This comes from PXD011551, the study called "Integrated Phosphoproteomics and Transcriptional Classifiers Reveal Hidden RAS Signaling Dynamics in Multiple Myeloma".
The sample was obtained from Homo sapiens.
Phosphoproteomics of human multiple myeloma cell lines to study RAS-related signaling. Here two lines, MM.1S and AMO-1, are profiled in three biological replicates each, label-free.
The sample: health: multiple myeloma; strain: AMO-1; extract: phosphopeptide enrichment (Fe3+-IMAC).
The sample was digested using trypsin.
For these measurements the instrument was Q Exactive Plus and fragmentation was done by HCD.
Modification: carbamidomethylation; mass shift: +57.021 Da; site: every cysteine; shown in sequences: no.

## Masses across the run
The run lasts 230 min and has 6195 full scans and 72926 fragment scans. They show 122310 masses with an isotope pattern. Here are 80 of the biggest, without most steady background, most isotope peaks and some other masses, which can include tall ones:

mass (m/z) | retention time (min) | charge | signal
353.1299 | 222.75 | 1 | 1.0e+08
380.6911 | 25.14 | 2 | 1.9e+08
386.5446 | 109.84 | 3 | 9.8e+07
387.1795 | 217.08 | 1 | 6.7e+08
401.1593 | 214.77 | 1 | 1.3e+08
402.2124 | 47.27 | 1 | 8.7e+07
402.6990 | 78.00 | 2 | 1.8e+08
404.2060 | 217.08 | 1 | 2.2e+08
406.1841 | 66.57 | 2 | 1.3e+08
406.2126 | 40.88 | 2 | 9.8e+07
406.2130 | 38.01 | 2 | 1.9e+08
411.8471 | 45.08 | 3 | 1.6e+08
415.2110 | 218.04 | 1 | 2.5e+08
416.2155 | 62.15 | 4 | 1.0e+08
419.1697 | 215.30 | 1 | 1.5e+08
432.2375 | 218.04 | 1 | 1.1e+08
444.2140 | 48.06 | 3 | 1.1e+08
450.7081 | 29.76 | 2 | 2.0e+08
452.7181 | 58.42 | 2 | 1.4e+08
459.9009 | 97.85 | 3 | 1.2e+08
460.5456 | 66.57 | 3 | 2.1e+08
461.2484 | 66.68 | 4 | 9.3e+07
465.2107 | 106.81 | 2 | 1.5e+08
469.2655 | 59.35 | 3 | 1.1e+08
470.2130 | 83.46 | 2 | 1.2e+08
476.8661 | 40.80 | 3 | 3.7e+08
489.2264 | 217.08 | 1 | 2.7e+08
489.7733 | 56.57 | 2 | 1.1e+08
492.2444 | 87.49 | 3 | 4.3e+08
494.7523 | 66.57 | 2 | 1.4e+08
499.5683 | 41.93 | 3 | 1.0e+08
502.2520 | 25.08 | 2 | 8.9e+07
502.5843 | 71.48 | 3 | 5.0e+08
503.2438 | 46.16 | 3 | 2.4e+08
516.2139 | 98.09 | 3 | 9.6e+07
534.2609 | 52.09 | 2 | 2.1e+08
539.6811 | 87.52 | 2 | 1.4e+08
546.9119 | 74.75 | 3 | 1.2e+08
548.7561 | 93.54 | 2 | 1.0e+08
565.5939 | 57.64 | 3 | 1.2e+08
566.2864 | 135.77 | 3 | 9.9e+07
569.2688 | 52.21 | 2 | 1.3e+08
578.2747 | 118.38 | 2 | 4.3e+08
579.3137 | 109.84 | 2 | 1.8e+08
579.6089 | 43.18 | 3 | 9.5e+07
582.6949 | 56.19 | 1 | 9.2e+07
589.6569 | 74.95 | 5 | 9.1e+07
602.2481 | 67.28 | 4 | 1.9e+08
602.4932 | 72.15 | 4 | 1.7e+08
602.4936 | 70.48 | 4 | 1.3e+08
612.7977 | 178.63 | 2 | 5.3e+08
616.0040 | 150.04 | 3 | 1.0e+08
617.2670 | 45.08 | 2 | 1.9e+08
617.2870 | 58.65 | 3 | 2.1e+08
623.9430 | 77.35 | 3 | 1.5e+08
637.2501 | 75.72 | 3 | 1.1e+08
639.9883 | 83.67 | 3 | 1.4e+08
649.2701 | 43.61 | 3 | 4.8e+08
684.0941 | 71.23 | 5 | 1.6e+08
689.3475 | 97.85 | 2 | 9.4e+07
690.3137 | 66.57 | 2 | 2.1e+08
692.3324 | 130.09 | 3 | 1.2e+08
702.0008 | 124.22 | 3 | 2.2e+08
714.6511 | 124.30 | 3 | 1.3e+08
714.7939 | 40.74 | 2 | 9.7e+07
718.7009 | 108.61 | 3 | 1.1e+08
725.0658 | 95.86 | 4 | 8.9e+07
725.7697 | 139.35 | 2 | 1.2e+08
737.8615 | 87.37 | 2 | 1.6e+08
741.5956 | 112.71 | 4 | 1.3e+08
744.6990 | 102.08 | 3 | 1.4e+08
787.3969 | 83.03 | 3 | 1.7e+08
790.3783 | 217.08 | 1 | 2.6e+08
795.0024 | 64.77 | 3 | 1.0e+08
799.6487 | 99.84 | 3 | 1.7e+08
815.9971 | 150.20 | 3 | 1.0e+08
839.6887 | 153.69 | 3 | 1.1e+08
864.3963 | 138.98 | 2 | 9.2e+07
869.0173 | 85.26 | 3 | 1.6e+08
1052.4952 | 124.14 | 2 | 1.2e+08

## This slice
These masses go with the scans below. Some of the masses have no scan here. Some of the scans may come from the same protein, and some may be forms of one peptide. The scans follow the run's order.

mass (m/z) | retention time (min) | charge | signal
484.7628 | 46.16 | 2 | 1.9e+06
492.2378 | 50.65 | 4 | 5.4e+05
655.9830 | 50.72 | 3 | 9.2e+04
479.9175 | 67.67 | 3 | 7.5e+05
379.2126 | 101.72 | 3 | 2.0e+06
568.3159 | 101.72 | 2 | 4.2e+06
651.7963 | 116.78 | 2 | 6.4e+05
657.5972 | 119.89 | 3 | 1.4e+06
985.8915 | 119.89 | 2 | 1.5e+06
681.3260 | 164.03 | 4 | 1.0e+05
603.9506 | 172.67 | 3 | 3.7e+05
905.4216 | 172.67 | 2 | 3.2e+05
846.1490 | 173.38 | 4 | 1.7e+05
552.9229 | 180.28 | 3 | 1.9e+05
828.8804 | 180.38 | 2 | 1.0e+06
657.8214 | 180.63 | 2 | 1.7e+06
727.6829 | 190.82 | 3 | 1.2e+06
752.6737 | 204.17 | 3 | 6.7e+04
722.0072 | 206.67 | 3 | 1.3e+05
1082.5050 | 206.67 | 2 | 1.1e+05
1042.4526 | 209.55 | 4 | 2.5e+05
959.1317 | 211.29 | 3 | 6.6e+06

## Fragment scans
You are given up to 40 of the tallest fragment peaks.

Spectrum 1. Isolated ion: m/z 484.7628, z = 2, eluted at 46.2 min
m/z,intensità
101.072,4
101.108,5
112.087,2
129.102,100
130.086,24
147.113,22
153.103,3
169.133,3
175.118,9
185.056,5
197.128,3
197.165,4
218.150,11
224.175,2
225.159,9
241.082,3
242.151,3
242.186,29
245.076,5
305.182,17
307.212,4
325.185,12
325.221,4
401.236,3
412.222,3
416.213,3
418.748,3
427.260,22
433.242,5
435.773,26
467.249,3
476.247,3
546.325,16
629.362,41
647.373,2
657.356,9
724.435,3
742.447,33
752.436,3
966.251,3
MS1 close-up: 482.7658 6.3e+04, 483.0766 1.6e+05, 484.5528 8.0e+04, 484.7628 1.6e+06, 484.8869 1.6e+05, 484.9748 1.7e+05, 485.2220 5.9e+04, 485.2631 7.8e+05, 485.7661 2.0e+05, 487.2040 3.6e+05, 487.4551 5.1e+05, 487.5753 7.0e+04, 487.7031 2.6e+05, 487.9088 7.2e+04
Ions assigned:
- y1 +K, 147.113
- y2 +A, 218.150
- y3 +S, 305.182
- y4 +Q, 433.242
- y5 +L, 546.325
- b2 +KL, 242.186
- y1-H2O, 129.102
- y1-NH3, 130.086
- y4-NH3, 416.213
- y6-H3PO4, 629.362
- y7-H3PO4, 742.447
- b2-H2O, 224.175
- b2-NH3, 225.159
- b3-H3PO4, 325.221
- b7-H3PO4, 724.435
- a1, 101.108
- precursor-H3PO4²⁺, 435.773
- precursor-NH3²⁺, 476.247
- internal-LQ, 242.151
- imm. Q, 101.072
Proposed peptides:
  KLT(+79.97)LQSAK: 99%

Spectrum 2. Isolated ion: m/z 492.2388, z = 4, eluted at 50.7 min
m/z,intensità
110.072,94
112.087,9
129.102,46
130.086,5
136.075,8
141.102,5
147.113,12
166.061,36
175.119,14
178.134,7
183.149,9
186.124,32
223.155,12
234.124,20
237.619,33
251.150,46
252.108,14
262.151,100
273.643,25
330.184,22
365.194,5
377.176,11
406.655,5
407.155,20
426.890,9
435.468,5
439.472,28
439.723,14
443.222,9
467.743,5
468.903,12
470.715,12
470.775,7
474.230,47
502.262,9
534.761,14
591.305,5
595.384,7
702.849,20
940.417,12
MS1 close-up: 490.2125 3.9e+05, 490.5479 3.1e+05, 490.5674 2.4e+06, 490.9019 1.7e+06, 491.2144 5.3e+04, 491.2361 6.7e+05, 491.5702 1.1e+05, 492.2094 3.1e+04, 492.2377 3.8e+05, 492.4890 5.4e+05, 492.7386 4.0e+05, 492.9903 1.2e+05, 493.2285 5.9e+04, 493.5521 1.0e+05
Ions assigned:
- y1 +R, 175.119
- y2 +S, 262.151
- y3 +D, 377.176
- y4 +P, 474.230
- y4²⁺, 237.619
- y8, 940.417
- y8²⁺, 470.715
- y9²⁺ +K, 534.761
- y10²⁺ +L, 591.305
- y11³⁺ +P, 426.890
- b2 +IH, 251.150
- b3 +N, 365.194
- y13-H3PO4²⁺, 702.849
- a2, 223.155
- precursor-H3PO4⁴⁺, 467.743
- internal-HN, 252.108
- imm. H, 110.072
- imm. R-NH3, 112.087
Proposed peptides:
  IHNVGS(+79.97)PLKSQNHPDSR: 99%

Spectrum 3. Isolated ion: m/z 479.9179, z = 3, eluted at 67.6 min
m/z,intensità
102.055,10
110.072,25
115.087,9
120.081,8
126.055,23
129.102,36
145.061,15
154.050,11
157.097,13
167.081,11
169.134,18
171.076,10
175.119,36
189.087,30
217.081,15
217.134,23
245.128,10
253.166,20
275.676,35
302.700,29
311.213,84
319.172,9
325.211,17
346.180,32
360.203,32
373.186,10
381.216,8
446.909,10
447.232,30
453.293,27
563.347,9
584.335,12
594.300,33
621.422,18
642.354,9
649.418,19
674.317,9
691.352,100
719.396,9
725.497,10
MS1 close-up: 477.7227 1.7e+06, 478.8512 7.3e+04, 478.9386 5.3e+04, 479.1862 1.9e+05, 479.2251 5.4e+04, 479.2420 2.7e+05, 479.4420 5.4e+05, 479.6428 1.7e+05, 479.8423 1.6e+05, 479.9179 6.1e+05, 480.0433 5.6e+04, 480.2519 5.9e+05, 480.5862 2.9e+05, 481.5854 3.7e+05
Ions assigned:
- y1 +R, 175.119
- y3 +SG, 319.172
- y4 +Q, 447.232
- y5 +F, 594.300
- y6 +P, 691.352
- y6²⁺, 346.180
- b4-H3PO4, 453.293
- b5-H3PO4²⁺, 275.676
- b6-H3PO4, 649.418
- b6-H3PO4²⁺, 325.211
- internal-SG, 145.061
- internal-PF-CO, 217.134
- internal-PF, 245.128
- internal-PFQ, 373.186
- imm. F, 120.081
Proposed peptides:
  KRVS(+79.97)PVPFQSGR: 99%

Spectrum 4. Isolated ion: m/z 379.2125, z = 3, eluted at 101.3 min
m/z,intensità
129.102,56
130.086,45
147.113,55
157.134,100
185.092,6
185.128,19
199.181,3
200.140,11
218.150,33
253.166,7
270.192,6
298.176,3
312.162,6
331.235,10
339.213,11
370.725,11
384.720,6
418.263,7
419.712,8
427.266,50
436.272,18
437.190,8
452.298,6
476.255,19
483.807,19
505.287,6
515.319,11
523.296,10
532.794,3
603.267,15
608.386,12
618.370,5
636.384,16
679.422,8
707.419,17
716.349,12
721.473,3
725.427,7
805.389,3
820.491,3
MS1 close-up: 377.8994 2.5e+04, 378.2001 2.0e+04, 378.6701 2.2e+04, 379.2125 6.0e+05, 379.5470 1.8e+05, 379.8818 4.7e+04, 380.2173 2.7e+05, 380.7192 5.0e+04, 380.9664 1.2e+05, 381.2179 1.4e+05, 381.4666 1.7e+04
Ions assigned:
- y1 +K, 147.113
- y2 +A, 218.150
- y3 +L, 331.235
- y4 +S, 418.263
- y5 +P, 515.319
- y7²⁺ +RS(+79.97), 419.712
- y8²⁺ +I, 476.255
- y9²⁺ +L, 532.794
- b2 +AL, 185.128
- b7, 805.389
- y1-H2O, 129.102
- y1-NH3, 130.086
- y2-H2O, 200.140
- y7-H3PO4²⁺, 370.725
- y8-H3PO4²⁺, 427.266
- y9-H3PO4²⁺, 483.807
- b7-H3PO4, 707.419
- a2, 157.134
- internal-PS, 185.092
- internal-IR, 270.192
- internal-PSL, 298.176
- internal-IRS(+79.97), 437.190
Proposed peptides:
  ALIRS(+79.97)PSLAK: 99%

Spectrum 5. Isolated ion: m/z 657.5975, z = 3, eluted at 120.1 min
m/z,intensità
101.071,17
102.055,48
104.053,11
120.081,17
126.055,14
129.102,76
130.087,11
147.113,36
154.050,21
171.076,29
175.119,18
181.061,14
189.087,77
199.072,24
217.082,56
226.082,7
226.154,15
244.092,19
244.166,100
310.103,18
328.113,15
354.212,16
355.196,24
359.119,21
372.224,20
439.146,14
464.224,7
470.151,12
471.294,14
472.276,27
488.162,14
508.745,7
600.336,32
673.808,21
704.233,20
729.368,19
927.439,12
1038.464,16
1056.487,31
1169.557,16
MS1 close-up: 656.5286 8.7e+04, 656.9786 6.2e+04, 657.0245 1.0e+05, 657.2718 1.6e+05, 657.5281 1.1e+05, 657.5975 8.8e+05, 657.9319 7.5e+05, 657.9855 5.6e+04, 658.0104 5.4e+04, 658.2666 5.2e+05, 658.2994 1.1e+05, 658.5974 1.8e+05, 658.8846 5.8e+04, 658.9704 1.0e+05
Ions assigned:
- y1 +K, 147.113
- y2 +P, 244.166
- y3 +Q, 372.224
- y4 +V, 471.294
- y5 +E, 600.336
- b2 +SE, 217.082
- b6, 704.233
- y1-H2O, 129.102
- y1-NH3, 130.087
- y2-H2O, 226.154
- y3-H2O, 354.212
- y3-NH3, 355.196
- y8-H3PO4, 927.439
- y8-H3PO4²⁺, 464.224
- y9-H3PO4, 1056.487
- y10-H3PO4, 1169.557
- b2-H2O, 199.072
- b3-H2O, 328.113
- a2, 189.087
- internal-NE-H2O, 226.082
- internal-NE, 244.092
- internal-EDN, 359.119
- internal-EEDN, 488.162
- imm. Q, 101.071
- imm. E, 102.055
Proposed peptides:
  SEEDNEIES(+79.97)EEEVQPK: 99%

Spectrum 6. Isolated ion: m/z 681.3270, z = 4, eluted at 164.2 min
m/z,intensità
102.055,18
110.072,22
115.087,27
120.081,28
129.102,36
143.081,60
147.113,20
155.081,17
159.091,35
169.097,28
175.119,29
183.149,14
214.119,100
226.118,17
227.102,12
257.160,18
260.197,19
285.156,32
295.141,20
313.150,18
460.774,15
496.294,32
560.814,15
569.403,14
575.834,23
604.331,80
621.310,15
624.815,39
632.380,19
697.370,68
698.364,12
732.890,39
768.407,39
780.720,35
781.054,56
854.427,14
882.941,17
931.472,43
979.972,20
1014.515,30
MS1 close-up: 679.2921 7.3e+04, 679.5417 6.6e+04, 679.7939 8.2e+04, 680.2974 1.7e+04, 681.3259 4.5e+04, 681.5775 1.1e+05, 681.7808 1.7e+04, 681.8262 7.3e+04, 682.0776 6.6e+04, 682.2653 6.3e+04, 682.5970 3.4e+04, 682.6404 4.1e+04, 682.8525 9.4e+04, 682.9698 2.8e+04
Ions assigned:
- y1 +R, 175.119
- y9²⁺, 460.774
- y10²⁺ +A, 496.294
- y11²⁺ +E, 560.814
- y12²⁺ +S, 604.331
- y13²⁺ +W, 697.370
- y14²⁺ +A, 732.890
- y15²⁺ +A, 768.407
- y17²⁺ +GD, 854.427
- y18²⁺ +G, 882.941
- y19²⁺ +P, 931.472
- y19³⁺, 621.310
- b2 +AA, 143.081
- b3 +A, 214.119
- b4 +A, 285.156
- y21-H3PO4²⁺, 1014.515
- a2, 115.087
- a4, 257.160
- internal-PG, 155.081
- internal-AP, 169.097
- internal-APG, 226.118
- internal-PGAS, 313.150
- imm. E, 102.055
- imm. W, 159.091
Proposed peptides:
  AAAAPGASPS(+79.97)PGGDAAWSEAGPGPRPLAR: 60%
  AAAAPGAS(+79.97)PSPGGDAAWSEAGPGPRPLAR: 35%

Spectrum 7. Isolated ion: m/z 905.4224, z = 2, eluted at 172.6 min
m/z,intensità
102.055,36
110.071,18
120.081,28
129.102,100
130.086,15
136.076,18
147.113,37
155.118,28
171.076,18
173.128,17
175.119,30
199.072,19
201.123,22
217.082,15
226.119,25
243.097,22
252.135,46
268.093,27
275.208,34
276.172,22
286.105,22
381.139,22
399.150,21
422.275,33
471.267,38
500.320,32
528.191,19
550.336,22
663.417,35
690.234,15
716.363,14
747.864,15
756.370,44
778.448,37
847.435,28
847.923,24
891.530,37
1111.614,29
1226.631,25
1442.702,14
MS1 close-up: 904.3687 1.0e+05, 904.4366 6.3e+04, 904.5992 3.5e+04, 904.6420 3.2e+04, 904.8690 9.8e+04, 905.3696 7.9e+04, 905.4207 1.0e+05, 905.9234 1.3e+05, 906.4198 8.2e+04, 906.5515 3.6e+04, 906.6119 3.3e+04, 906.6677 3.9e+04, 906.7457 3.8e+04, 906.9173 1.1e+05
Ions assigned:
- y1 +K, 147.113
- y2 +K, 275.208
- y3 +F, 422.275
- y4 +Q, 550.336
- y5 +L, 663.417
- y6 +D, 778.448
- y7 +I, 891.530
- y9 +GY, 1111.614
- y10 +D, 1226.631
- y12 +TD, 1442.702
- b2 +LS, 201.123
- y1-H2O, 129.102
- y1-NH3, 130.086
- y13-H3PO4²⁺, 756.370
- a2, 173.128
- internal-TD-H2O, 199.072
- internal-TD, 217.082
- internal-FK, 276.172
- imm. F, 120.081
- imm. Y, 136.076
Proposed peptides:
  LSS(+79.97)TDDGYIDLQFKK: 85%
  LSST(+79.97)DDGYIDLQFKK: 15%

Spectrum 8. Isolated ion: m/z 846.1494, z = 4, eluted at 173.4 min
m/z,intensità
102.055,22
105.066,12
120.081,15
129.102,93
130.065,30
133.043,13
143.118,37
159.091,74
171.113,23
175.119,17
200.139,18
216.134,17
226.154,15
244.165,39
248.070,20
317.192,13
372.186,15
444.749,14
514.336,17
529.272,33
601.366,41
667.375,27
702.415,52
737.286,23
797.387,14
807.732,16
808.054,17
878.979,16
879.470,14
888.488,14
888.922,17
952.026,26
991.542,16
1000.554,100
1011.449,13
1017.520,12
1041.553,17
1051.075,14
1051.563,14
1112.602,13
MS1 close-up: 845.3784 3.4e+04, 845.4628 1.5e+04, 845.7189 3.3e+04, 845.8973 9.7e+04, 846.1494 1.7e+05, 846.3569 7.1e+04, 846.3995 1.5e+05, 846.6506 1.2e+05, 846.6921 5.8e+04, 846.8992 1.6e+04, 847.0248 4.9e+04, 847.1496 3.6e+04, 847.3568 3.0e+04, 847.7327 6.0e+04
Ions assigned:
- y2 +PK, 244.165
- y5 +AAK, 514.336
- y6 +S, 601.366
- y7 +T, 702.415
- y8 +W, 888.488
- y8²⁺, 444.749
- y17²⁺, 952.026
- y18²⁺ +P, 1000.554
- y18³⁺, 667.375
- y19²⁺ +T, 1051.075
- b2 +SK, 216.134
- y1-H2O, 129.102
- y2-H2O, 226.154
- y18-H2O²⁺, 991.542
- b4-H3PO4, 372.186
- b7-H3PO4, 737.286
- internal-AK, 200.139
- internal-SC, 248.070
- imm. E, 102.055
- imm. C(cam), 133.043
- imm. W, 159.091
Proposed peptides:
  SKSS(+79.97)PTS(+79.97)PTSCTPPPRPPVLEEWTSAAKPK with an M+1 precursor: 55%
  SKS(+79.97)SPTS(+79.97)PTSCTPPPRPPVLEEWTSAAKPK with an M+1 precursor: 15%
  SKSS(+79.97)PT(+79.97)SPTSCTPPPRPPVLEEWTSAAKPK with an M+1 precursor: 5%

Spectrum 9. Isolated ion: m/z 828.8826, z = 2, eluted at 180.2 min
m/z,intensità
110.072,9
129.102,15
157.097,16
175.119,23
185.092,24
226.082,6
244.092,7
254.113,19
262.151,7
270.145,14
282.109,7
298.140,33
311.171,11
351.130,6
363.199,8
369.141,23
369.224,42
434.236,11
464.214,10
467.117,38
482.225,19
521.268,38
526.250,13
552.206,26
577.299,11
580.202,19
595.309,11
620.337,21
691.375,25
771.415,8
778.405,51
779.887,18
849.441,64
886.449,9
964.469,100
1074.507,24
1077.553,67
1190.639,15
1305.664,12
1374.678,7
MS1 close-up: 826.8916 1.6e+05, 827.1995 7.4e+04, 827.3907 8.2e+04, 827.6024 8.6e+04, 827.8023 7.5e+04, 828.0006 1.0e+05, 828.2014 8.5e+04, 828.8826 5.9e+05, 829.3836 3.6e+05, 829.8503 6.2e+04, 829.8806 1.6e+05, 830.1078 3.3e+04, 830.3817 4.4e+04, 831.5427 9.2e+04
Ions assigned:
- y1 +R, 175.119
- y2 +S, 262.151
- y3 +T, 363.199
- y4 +A, 434.236
- y5 +S, 521.268
- y6 +V, 620.337
- y7 +A, 691.375
- y8 +S, 778.405
- y9 +A, 849.441
- y10 +D, 964.469
- y11 +L, 1077.553
- y12 +L, 1190.639
- y13 +D, 1305.664
- b2 +SP, 185.092
- b4 +S(+79.97)D, 467.117
- b5 +L, 580.202
- y14-H3PO4, 1374.678
- b3-H3PO4, 254.113
- b4-H3PO4, 369.141
- b5-H3PO4, 482.225
- b6-H3PO4, 595.309
- a2, 157.097
- a5, 552.206
- precursor-H3PO4²⁺, 779.887
Proposed peptides:
  SPS(+79.97)DLLDASAVSATSR: 85%

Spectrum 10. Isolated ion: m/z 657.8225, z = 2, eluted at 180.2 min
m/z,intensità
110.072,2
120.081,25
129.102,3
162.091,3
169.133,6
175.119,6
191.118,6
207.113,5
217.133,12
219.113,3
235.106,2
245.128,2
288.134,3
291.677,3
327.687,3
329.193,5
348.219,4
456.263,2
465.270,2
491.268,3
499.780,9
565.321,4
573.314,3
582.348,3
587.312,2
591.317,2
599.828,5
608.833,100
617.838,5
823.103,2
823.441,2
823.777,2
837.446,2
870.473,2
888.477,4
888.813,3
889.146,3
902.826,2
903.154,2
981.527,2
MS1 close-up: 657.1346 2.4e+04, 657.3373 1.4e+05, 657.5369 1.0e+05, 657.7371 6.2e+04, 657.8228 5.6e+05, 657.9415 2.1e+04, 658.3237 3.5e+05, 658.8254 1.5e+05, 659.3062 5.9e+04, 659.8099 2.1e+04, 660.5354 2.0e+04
Ions assigned:
- y1 +R, 175.119
- y3 +PG, 329.193
- y5 +PR, 582.348
- y5²⁺, 291.677
- y6²⁺ +L, 348.219
- y8²⁺ +FS, 465.270
- b2 +AF, 219.113
- y5-NH3, 565.321
- y8-H2O²⁺, 456.263
- y9-H3PO4²⁺, 499.780
- y10-H3PO4²⁺, 573.314
- b3-H3PO4, 288.134
- b8-H3PO4, 888.477
- a2, 191.118
- precursor-H3PO4²⁺, 608.833
- internal-FS-CO, 207.113
- internal-FS, 235.106
- imm. F, 120.081
Proposed peptides:
  AFS(+79.97)FSLPRPGR: 55%
  AFSFS(+79.97)LPRPGR: 45%

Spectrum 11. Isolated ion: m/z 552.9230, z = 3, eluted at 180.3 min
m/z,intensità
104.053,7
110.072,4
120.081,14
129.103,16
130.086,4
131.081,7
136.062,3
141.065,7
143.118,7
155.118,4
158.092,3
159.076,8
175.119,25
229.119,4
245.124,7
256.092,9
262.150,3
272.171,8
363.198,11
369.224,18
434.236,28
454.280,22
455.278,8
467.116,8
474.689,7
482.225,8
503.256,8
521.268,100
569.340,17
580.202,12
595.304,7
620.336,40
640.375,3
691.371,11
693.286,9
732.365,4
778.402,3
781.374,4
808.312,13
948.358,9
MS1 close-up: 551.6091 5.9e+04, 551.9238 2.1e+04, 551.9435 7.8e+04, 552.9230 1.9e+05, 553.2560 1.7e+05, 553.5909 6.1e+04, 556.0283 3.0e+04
The same neutral mass as scan 9, at another charge and at about the same time. A modification may sit on another residue here, which would move the fragments between the two sites. The peaks in common include scan 9's y1, y2, y3, y4, y5, y6, y7 and y8.
Ions assigned:
- y1 +R, 175.119
- y2 +S, 262.150
- y3 +T, 363.198
- y4 +A, 434.236
- y5 +S, 521.268
- y6 +V, 620.336
- y7 +A, 691.371
- y8 +S, 778.402
- b4, 467.116
- b5 +L, 580.202
- b6 +L, 693.286
- b7 +D, 808.312
- y1-NH3, 158.092
- y2-NH3, 245.124
- y5-H2O, 503.256
- b5-H3PO4, 482.225
- b6-H3PO4, 595.304
- b8-H3PO4, 781.374
- internal-AS-CO, 131.081
- internal-AS-H2O, 141.065
- internal-AS, 159.076
- internal-DL, 229.119
Proposed peptides:
  S(+79.97)PSDLLDASAVSATSR: 80%
  SPS(+79.97)DLLDASAVSATSR: 20%

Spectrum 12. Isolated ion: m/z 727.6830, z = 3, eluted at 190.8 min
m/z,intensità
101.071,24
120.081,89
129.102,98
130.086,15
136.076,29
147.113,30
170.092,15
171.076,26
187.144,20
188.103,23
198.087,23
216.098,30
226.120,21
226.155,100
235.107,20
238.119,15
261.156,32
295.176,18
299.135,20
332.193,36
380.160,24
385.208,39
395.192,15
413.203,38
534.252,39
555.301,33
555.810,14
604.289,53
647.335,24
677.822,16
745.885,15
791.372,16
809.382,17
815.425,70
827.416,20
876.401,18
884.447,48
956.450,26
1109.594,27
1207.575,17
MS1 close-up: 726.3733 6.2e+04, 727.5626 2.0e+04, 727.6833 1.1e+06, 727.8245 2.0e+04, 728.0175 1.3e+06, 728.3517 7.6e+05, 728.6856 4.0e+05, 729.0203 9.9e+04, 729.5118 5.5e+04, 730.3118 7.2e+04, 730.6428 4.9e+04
Ions assigned:
- y1 +K, 147.113
- y2 +N, 261.156
- y3 +A, 332.193
- y5 +SD, 534.252
- y6 +L, 647.335
- y8 +PA, 815.425
- y11 +PKS(+79.97), 1207.575
- y11²⁺, 604.289
- y12²⁺ +F, 677.822
- y15²⁺ +YSF, 876.401
- b2 +QS, 216.098
- y1-H2O, 129.102
- y1-NH3, 130.086
- y9-H3PO4, 884.447
- y11-H3PO4, 1109.594
- y11-H3PO4²⁺, 555.301
- y14-H3PO4²⁺, 745.885
- y15-H3PO4²⁺, 827.416
- b2-H2O, 198.087
- b3-H2O, 299.135
- b4-NH3, 413.203
- b7-H2O, 809.382
- b8-H2O, 956.450
- a1, 101.071
- a2, 188.103
- internal-PK, 226.155
- internal-SF, 235.107
- imm. F, 120.081
- imm. Y, 136.076
Proposed peptides:
  QSTLYSFFPKS(+79.97)PALSDANK: 99%

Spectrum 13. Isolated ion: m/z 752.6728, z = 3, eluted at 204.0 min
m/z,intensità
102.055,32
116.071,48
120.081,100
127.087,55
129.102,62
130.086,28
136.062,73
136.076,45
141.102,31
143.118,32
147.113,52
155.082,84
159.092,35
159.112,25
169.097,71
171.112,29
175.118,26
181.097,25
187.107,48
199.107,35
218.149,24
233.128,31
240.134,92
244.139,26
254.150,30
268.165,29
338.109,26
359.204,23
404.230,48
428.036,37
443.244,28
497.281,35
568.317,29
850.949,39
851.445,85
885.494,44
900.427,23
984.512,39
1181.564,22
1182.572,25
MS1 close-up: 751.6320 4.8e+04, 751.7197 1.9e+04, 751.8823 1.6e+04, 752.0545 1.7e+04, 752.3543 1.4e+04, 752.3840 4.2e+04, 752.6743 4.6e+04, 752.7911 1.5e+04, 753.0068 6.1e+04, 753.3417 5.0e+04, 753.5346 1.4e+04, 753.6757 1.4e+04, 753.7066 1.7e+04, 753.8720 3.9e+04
Ions assigned:
- y1 +K, 147.113
- y2 +A, 218.149
- y3 +W, 404.230
- y8, 885.494
- y8²⁺, 443.244
- b2 +SV, 187.107
- y1-H2O, 129.102
- y1-NH3, 130.086
- b2-H2O, 169.097
- b3-H2O, 240.134
- a2, 159.112
- internal-VAP, 268.165
- imm. F, 120.081
- imm. W, 159.092
Proposed peptides:
  SVAPAAPTSCDFS(+79.97)PGDLVWAK: 65%
  S(+79.97)VAPAAPTSCDFSPGDLVWAK: 10%
  SVAPAAPTS(+79.97)CDFSPGDLVWAK: 10%
  SVAPAAPT(+79.97)SCDFSPGDLVWAK: 5%

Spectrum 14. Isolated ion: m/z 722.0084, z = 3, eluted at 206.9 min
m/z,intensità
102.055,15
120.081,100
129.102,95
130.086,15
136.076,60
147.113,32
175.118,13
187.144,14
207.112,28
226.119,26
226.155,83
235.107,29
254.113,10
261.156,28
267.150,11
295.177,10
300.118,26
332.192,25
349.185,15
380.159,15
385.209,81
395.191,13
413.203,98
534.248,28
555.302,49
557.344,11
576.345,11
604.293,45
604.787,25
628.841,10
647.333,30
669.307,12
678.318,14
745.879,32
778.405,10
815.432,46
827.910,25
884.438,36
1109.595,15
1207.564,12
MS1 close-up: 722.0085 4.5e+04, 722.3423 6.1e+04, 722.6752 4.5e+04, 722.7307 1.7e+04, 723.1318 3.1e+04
Against scan 12, the neutral mass is about 17.02 Da lighter. Shared peaks include scan 12's y1, y2, y3, y5, y6, y8, y11 and y11²⁺.
Ions assigned:
- y1 +K, 147.113
- y2 +N, 261.156
- y3 +A, 332.192
- y5 +SD, 534.248
- y6 +L, 647.333
- y8 +PA, 815.432
- y11 +PKS(+79.97), 1207.564
- y11²⁺, 604.293
- b3 +(-17.03)-QST, 300.118
- b4 +L, 413.203
- y1-H2O, 129.102
- y1-NH3, 130.086
- y9-H3PO4, 884.438
- y11-H3PO4, 1109.595
- y11-H3PO4²⁺, 555.302
- y12-H3PO4²⁺, 628.841
- y12-NH3²⁺, 669.307
- y14-H3PO4²⁺, 745.879
- b4-H2O, 395.191
- a4, 385.209
- internal-SF-CO, 207.112
- internal-PK, 226.155
- internal-SF, 235.107
- imm. F, 120.081
- imm. Y, 136.076
Proposed peptides:
  (-17.03)-QSTLYSFFPKS(+79.97)PALSDANK: 99%

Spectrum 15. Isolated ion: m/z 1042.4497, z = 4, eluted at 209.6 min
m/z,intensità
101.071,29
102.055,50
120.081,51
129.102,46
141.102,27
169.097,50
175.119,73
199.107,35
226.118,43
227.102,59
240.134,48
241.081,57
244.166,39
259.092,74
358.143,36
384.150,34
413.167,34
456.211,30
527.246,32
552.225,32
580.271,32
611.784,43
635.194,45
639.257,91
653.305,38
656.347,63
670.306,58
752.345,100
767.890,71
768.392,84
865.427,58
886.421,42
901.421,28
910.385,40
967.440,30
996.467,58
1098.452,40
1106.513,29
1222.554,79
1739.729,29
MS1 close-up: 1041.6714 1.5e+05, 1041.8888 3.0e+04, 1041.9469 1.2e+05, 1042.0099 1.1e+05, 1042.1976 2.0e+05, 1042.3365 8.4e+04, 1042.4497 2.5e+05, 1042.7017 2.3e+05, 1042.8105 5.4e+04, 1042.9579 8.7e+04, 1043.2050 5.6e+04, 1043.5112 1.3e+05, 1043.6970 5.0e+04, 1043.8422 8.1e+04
Ions assigned:
- y1 +R, 175.119
- y4 +MMD, 552.225
- y5 +S, 639.257
- y6 +L, 752.345
- y7 +I, 865.427
- y8 +M, 996.467
- y10 +PE, 1222.554
- y10²⁺, 611.784
- b6, 670.306
- b9 +PAE, 967.440
- b16, 1739.729
- y11-H3PO4²⁺, 653.305
- y16-H3PO4²⁺, 901.421
- b2-H2O, 240.134
- b3-H2O²⁺, 169.097
- b4-NH3²⁺, 227.102
- b17-NH3²⁺, 910.385
- internal-QP, 226.118
- internal-EE-H2O, 241.081
- internal-EE, 259.092
- internal-PEM, 358.143
- internal-PNGD, 384.150
- internal-EPDA, 413.167
- internal-PAATD, 456.211
- internal-PAATDA, 527.246
- imm. Q, 101.071
- imm. E, 102.055
Proposed peptides:
  KEPDAEPAEGEEEEAQPAATDAPNGDLT(+79.97)PEMILSMMDR with an M+2 precursor: 85%

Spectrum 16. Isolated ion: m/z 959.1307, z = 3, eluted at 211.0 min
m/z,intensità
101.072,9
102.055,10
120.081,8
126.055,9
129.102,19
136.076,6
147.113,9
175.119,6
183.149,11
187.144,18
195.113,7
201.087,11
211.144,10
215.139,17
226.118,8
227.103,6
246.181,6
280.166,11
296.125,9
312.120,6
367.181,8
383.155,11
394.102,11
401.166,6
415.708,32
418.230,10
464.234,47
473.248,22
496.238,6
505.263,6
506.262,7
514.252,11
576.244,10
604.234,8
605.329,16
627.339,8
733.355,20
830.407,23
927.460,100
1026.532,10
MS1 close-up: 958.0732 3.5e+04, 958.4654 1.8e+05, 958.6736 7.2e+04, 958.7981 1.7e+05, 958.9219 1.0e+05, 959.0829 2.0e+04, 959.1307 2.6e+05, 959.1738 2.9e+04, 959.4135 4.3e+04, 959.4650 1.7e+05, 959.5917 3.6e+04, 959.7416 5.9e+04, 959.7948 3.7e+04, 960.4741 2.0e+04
Ions assigned:
- y1 +K, 147.113
- y4 +PSS, 418.230
- y5 +S, 505.263
- y7 +PM, 733.355
- y7²⁺, 367.181
- y8 +P, 830.407
- y8²⁺, 415.708
- y9 +P, 927.460
- y9²⁺, 464.234
- y10 +V, 1026.532
- b2 +EA, 201.087
- b4 +EA, 401.166
- b5 +L, 514.252
- b6 +L, 627.339
- y1-H2O, 129.102
- b3-H2O, 312.120
- b4-H2O, 383.155
- b5-H2O, 496.238
- a1, 102.055
- internal-PI-CO, 183.149
- internal-LT-CO, 187.144
- internal-PP, 195.113
- internal-PI, 211.144
- internal-LT, 215.139
- internal-PE, 227.103
- internal-PES(+79.97), 394.102
- internal-PES(+79.97)PI, 604.234
- imm. Q, 101.072
- y5 13C, 506.262
Proposed peptides:
  EAEALLQSMGLTPES(+79.97)PIVPPPMSPSSK with an M+2 precursor: 45%
  EAEALLQSMGLT(+79.97)PESPIVPPPMSPSSK with an M+2 precursor: 30%
  EAEALLQS(+79.97)MGLTPESPIVPPPMSPSSK with an M+2 precursor: 10%

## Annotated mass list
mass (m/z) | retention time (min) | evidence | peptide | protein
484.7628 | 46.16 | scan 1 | KLT(+79.97)LQSAK | NF2
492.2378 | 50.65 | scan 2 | IHNVGS(+79.97)PLKSQNHPDSR | MSH6
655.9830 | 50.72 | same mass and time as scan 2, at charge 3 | IHNVGS(+79.97)PLKSQNHPDSR | MSH6
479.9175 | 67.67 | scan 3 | KRVS(+79.97)PVPFQSGR | MAP3K1
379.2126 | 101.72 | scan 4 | ALIRS(+79.97)PSLAK | LDLRAP1
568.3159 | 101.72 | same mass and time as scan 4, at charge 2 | ALIRS(+79.97)PSLAK | LDLRAP1
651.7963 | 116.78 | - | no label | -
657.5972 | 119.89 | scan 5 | SEEDNEIES(+79.97)EEEVQPK | MSH6
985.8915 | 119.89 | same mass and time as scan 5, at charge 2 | SEEDNEIES(+79.97)EEEVQPK | MSH6
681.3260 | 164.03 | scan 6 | AAAAPGASPS(+79.97)PGGDAAWSEAGPGPRPLAR (site uncertain) | MSH6
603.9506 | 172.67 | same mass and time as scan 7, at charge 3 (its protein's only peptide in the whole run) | LSS(+79.97)TDDGYIDLQFKK (site uncertain) | TMEM230 (rests on one peptide)
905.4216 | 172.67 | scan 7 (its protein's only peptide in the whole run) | LSS(+79.97)TDDGYIDLQFKK (site uncertain) | TMEM230 (rests on one peptide)
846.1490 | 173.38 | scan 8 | SKSS(+79.97)PTS(+79.97)PTSCTPPPRPPVLEEWTSAAKPK with an M+1 precursor (uncertain) | RASGRP2, if the peptide is right
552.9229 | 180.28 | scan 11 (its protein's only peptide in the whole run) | S(+79.97)PSDLLDASAVSATSR (site uncertain) | STX10 (rests on one peptide)
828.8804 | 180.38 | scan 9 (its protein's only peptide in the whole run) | SPS(+79.97)DLLDASAVSATSR | STX10 (rests on one peptide)
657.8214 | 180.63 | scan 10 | AFS(+79.97)FSLPRPGR (site uncertain) | RASGRP2
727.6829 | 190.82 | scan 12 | QSTLYSFFPKS(+79.97)PALSDANK | MSH6
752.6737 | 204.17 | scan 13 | SVAPAAPTSCDFS(+79.97)PGDLVWAK (site uncertain) | MSH6
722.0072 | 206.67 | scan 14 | (-17.03)-QSTLYSFFPKS(+79.97)PALSDANK | MSH6
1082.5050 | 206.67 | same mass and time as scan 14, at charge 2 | (-17.03)-QSTLYSFFPKS(+79.97)PALSDANK | MSH6
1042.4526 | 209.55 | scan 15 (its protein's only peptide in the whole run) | KEPDAEPAEGEEEEAQPAATDAPNGDLT(+79.97)PEMILSMMDR with an M+2 precursor | CTCF (rests on one peptide)
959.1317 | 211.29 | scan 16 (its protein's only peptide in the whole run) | EAEALLQSMGLTPES(+79.97)PIVPPPMSPSSK with an M+2 precursor (site uncertain) | DYNC1I2 (rests on one peptide)

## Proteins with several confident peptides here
- Scans 2, 5, 6, 12, 13 and 14: 5 peptides of DNA mismatch repair protein Msh6 (MSH6, P52701). These scans cover residues 4-22, 34-62, 79-99, 219-234 and 825-841 of its 1360 residues.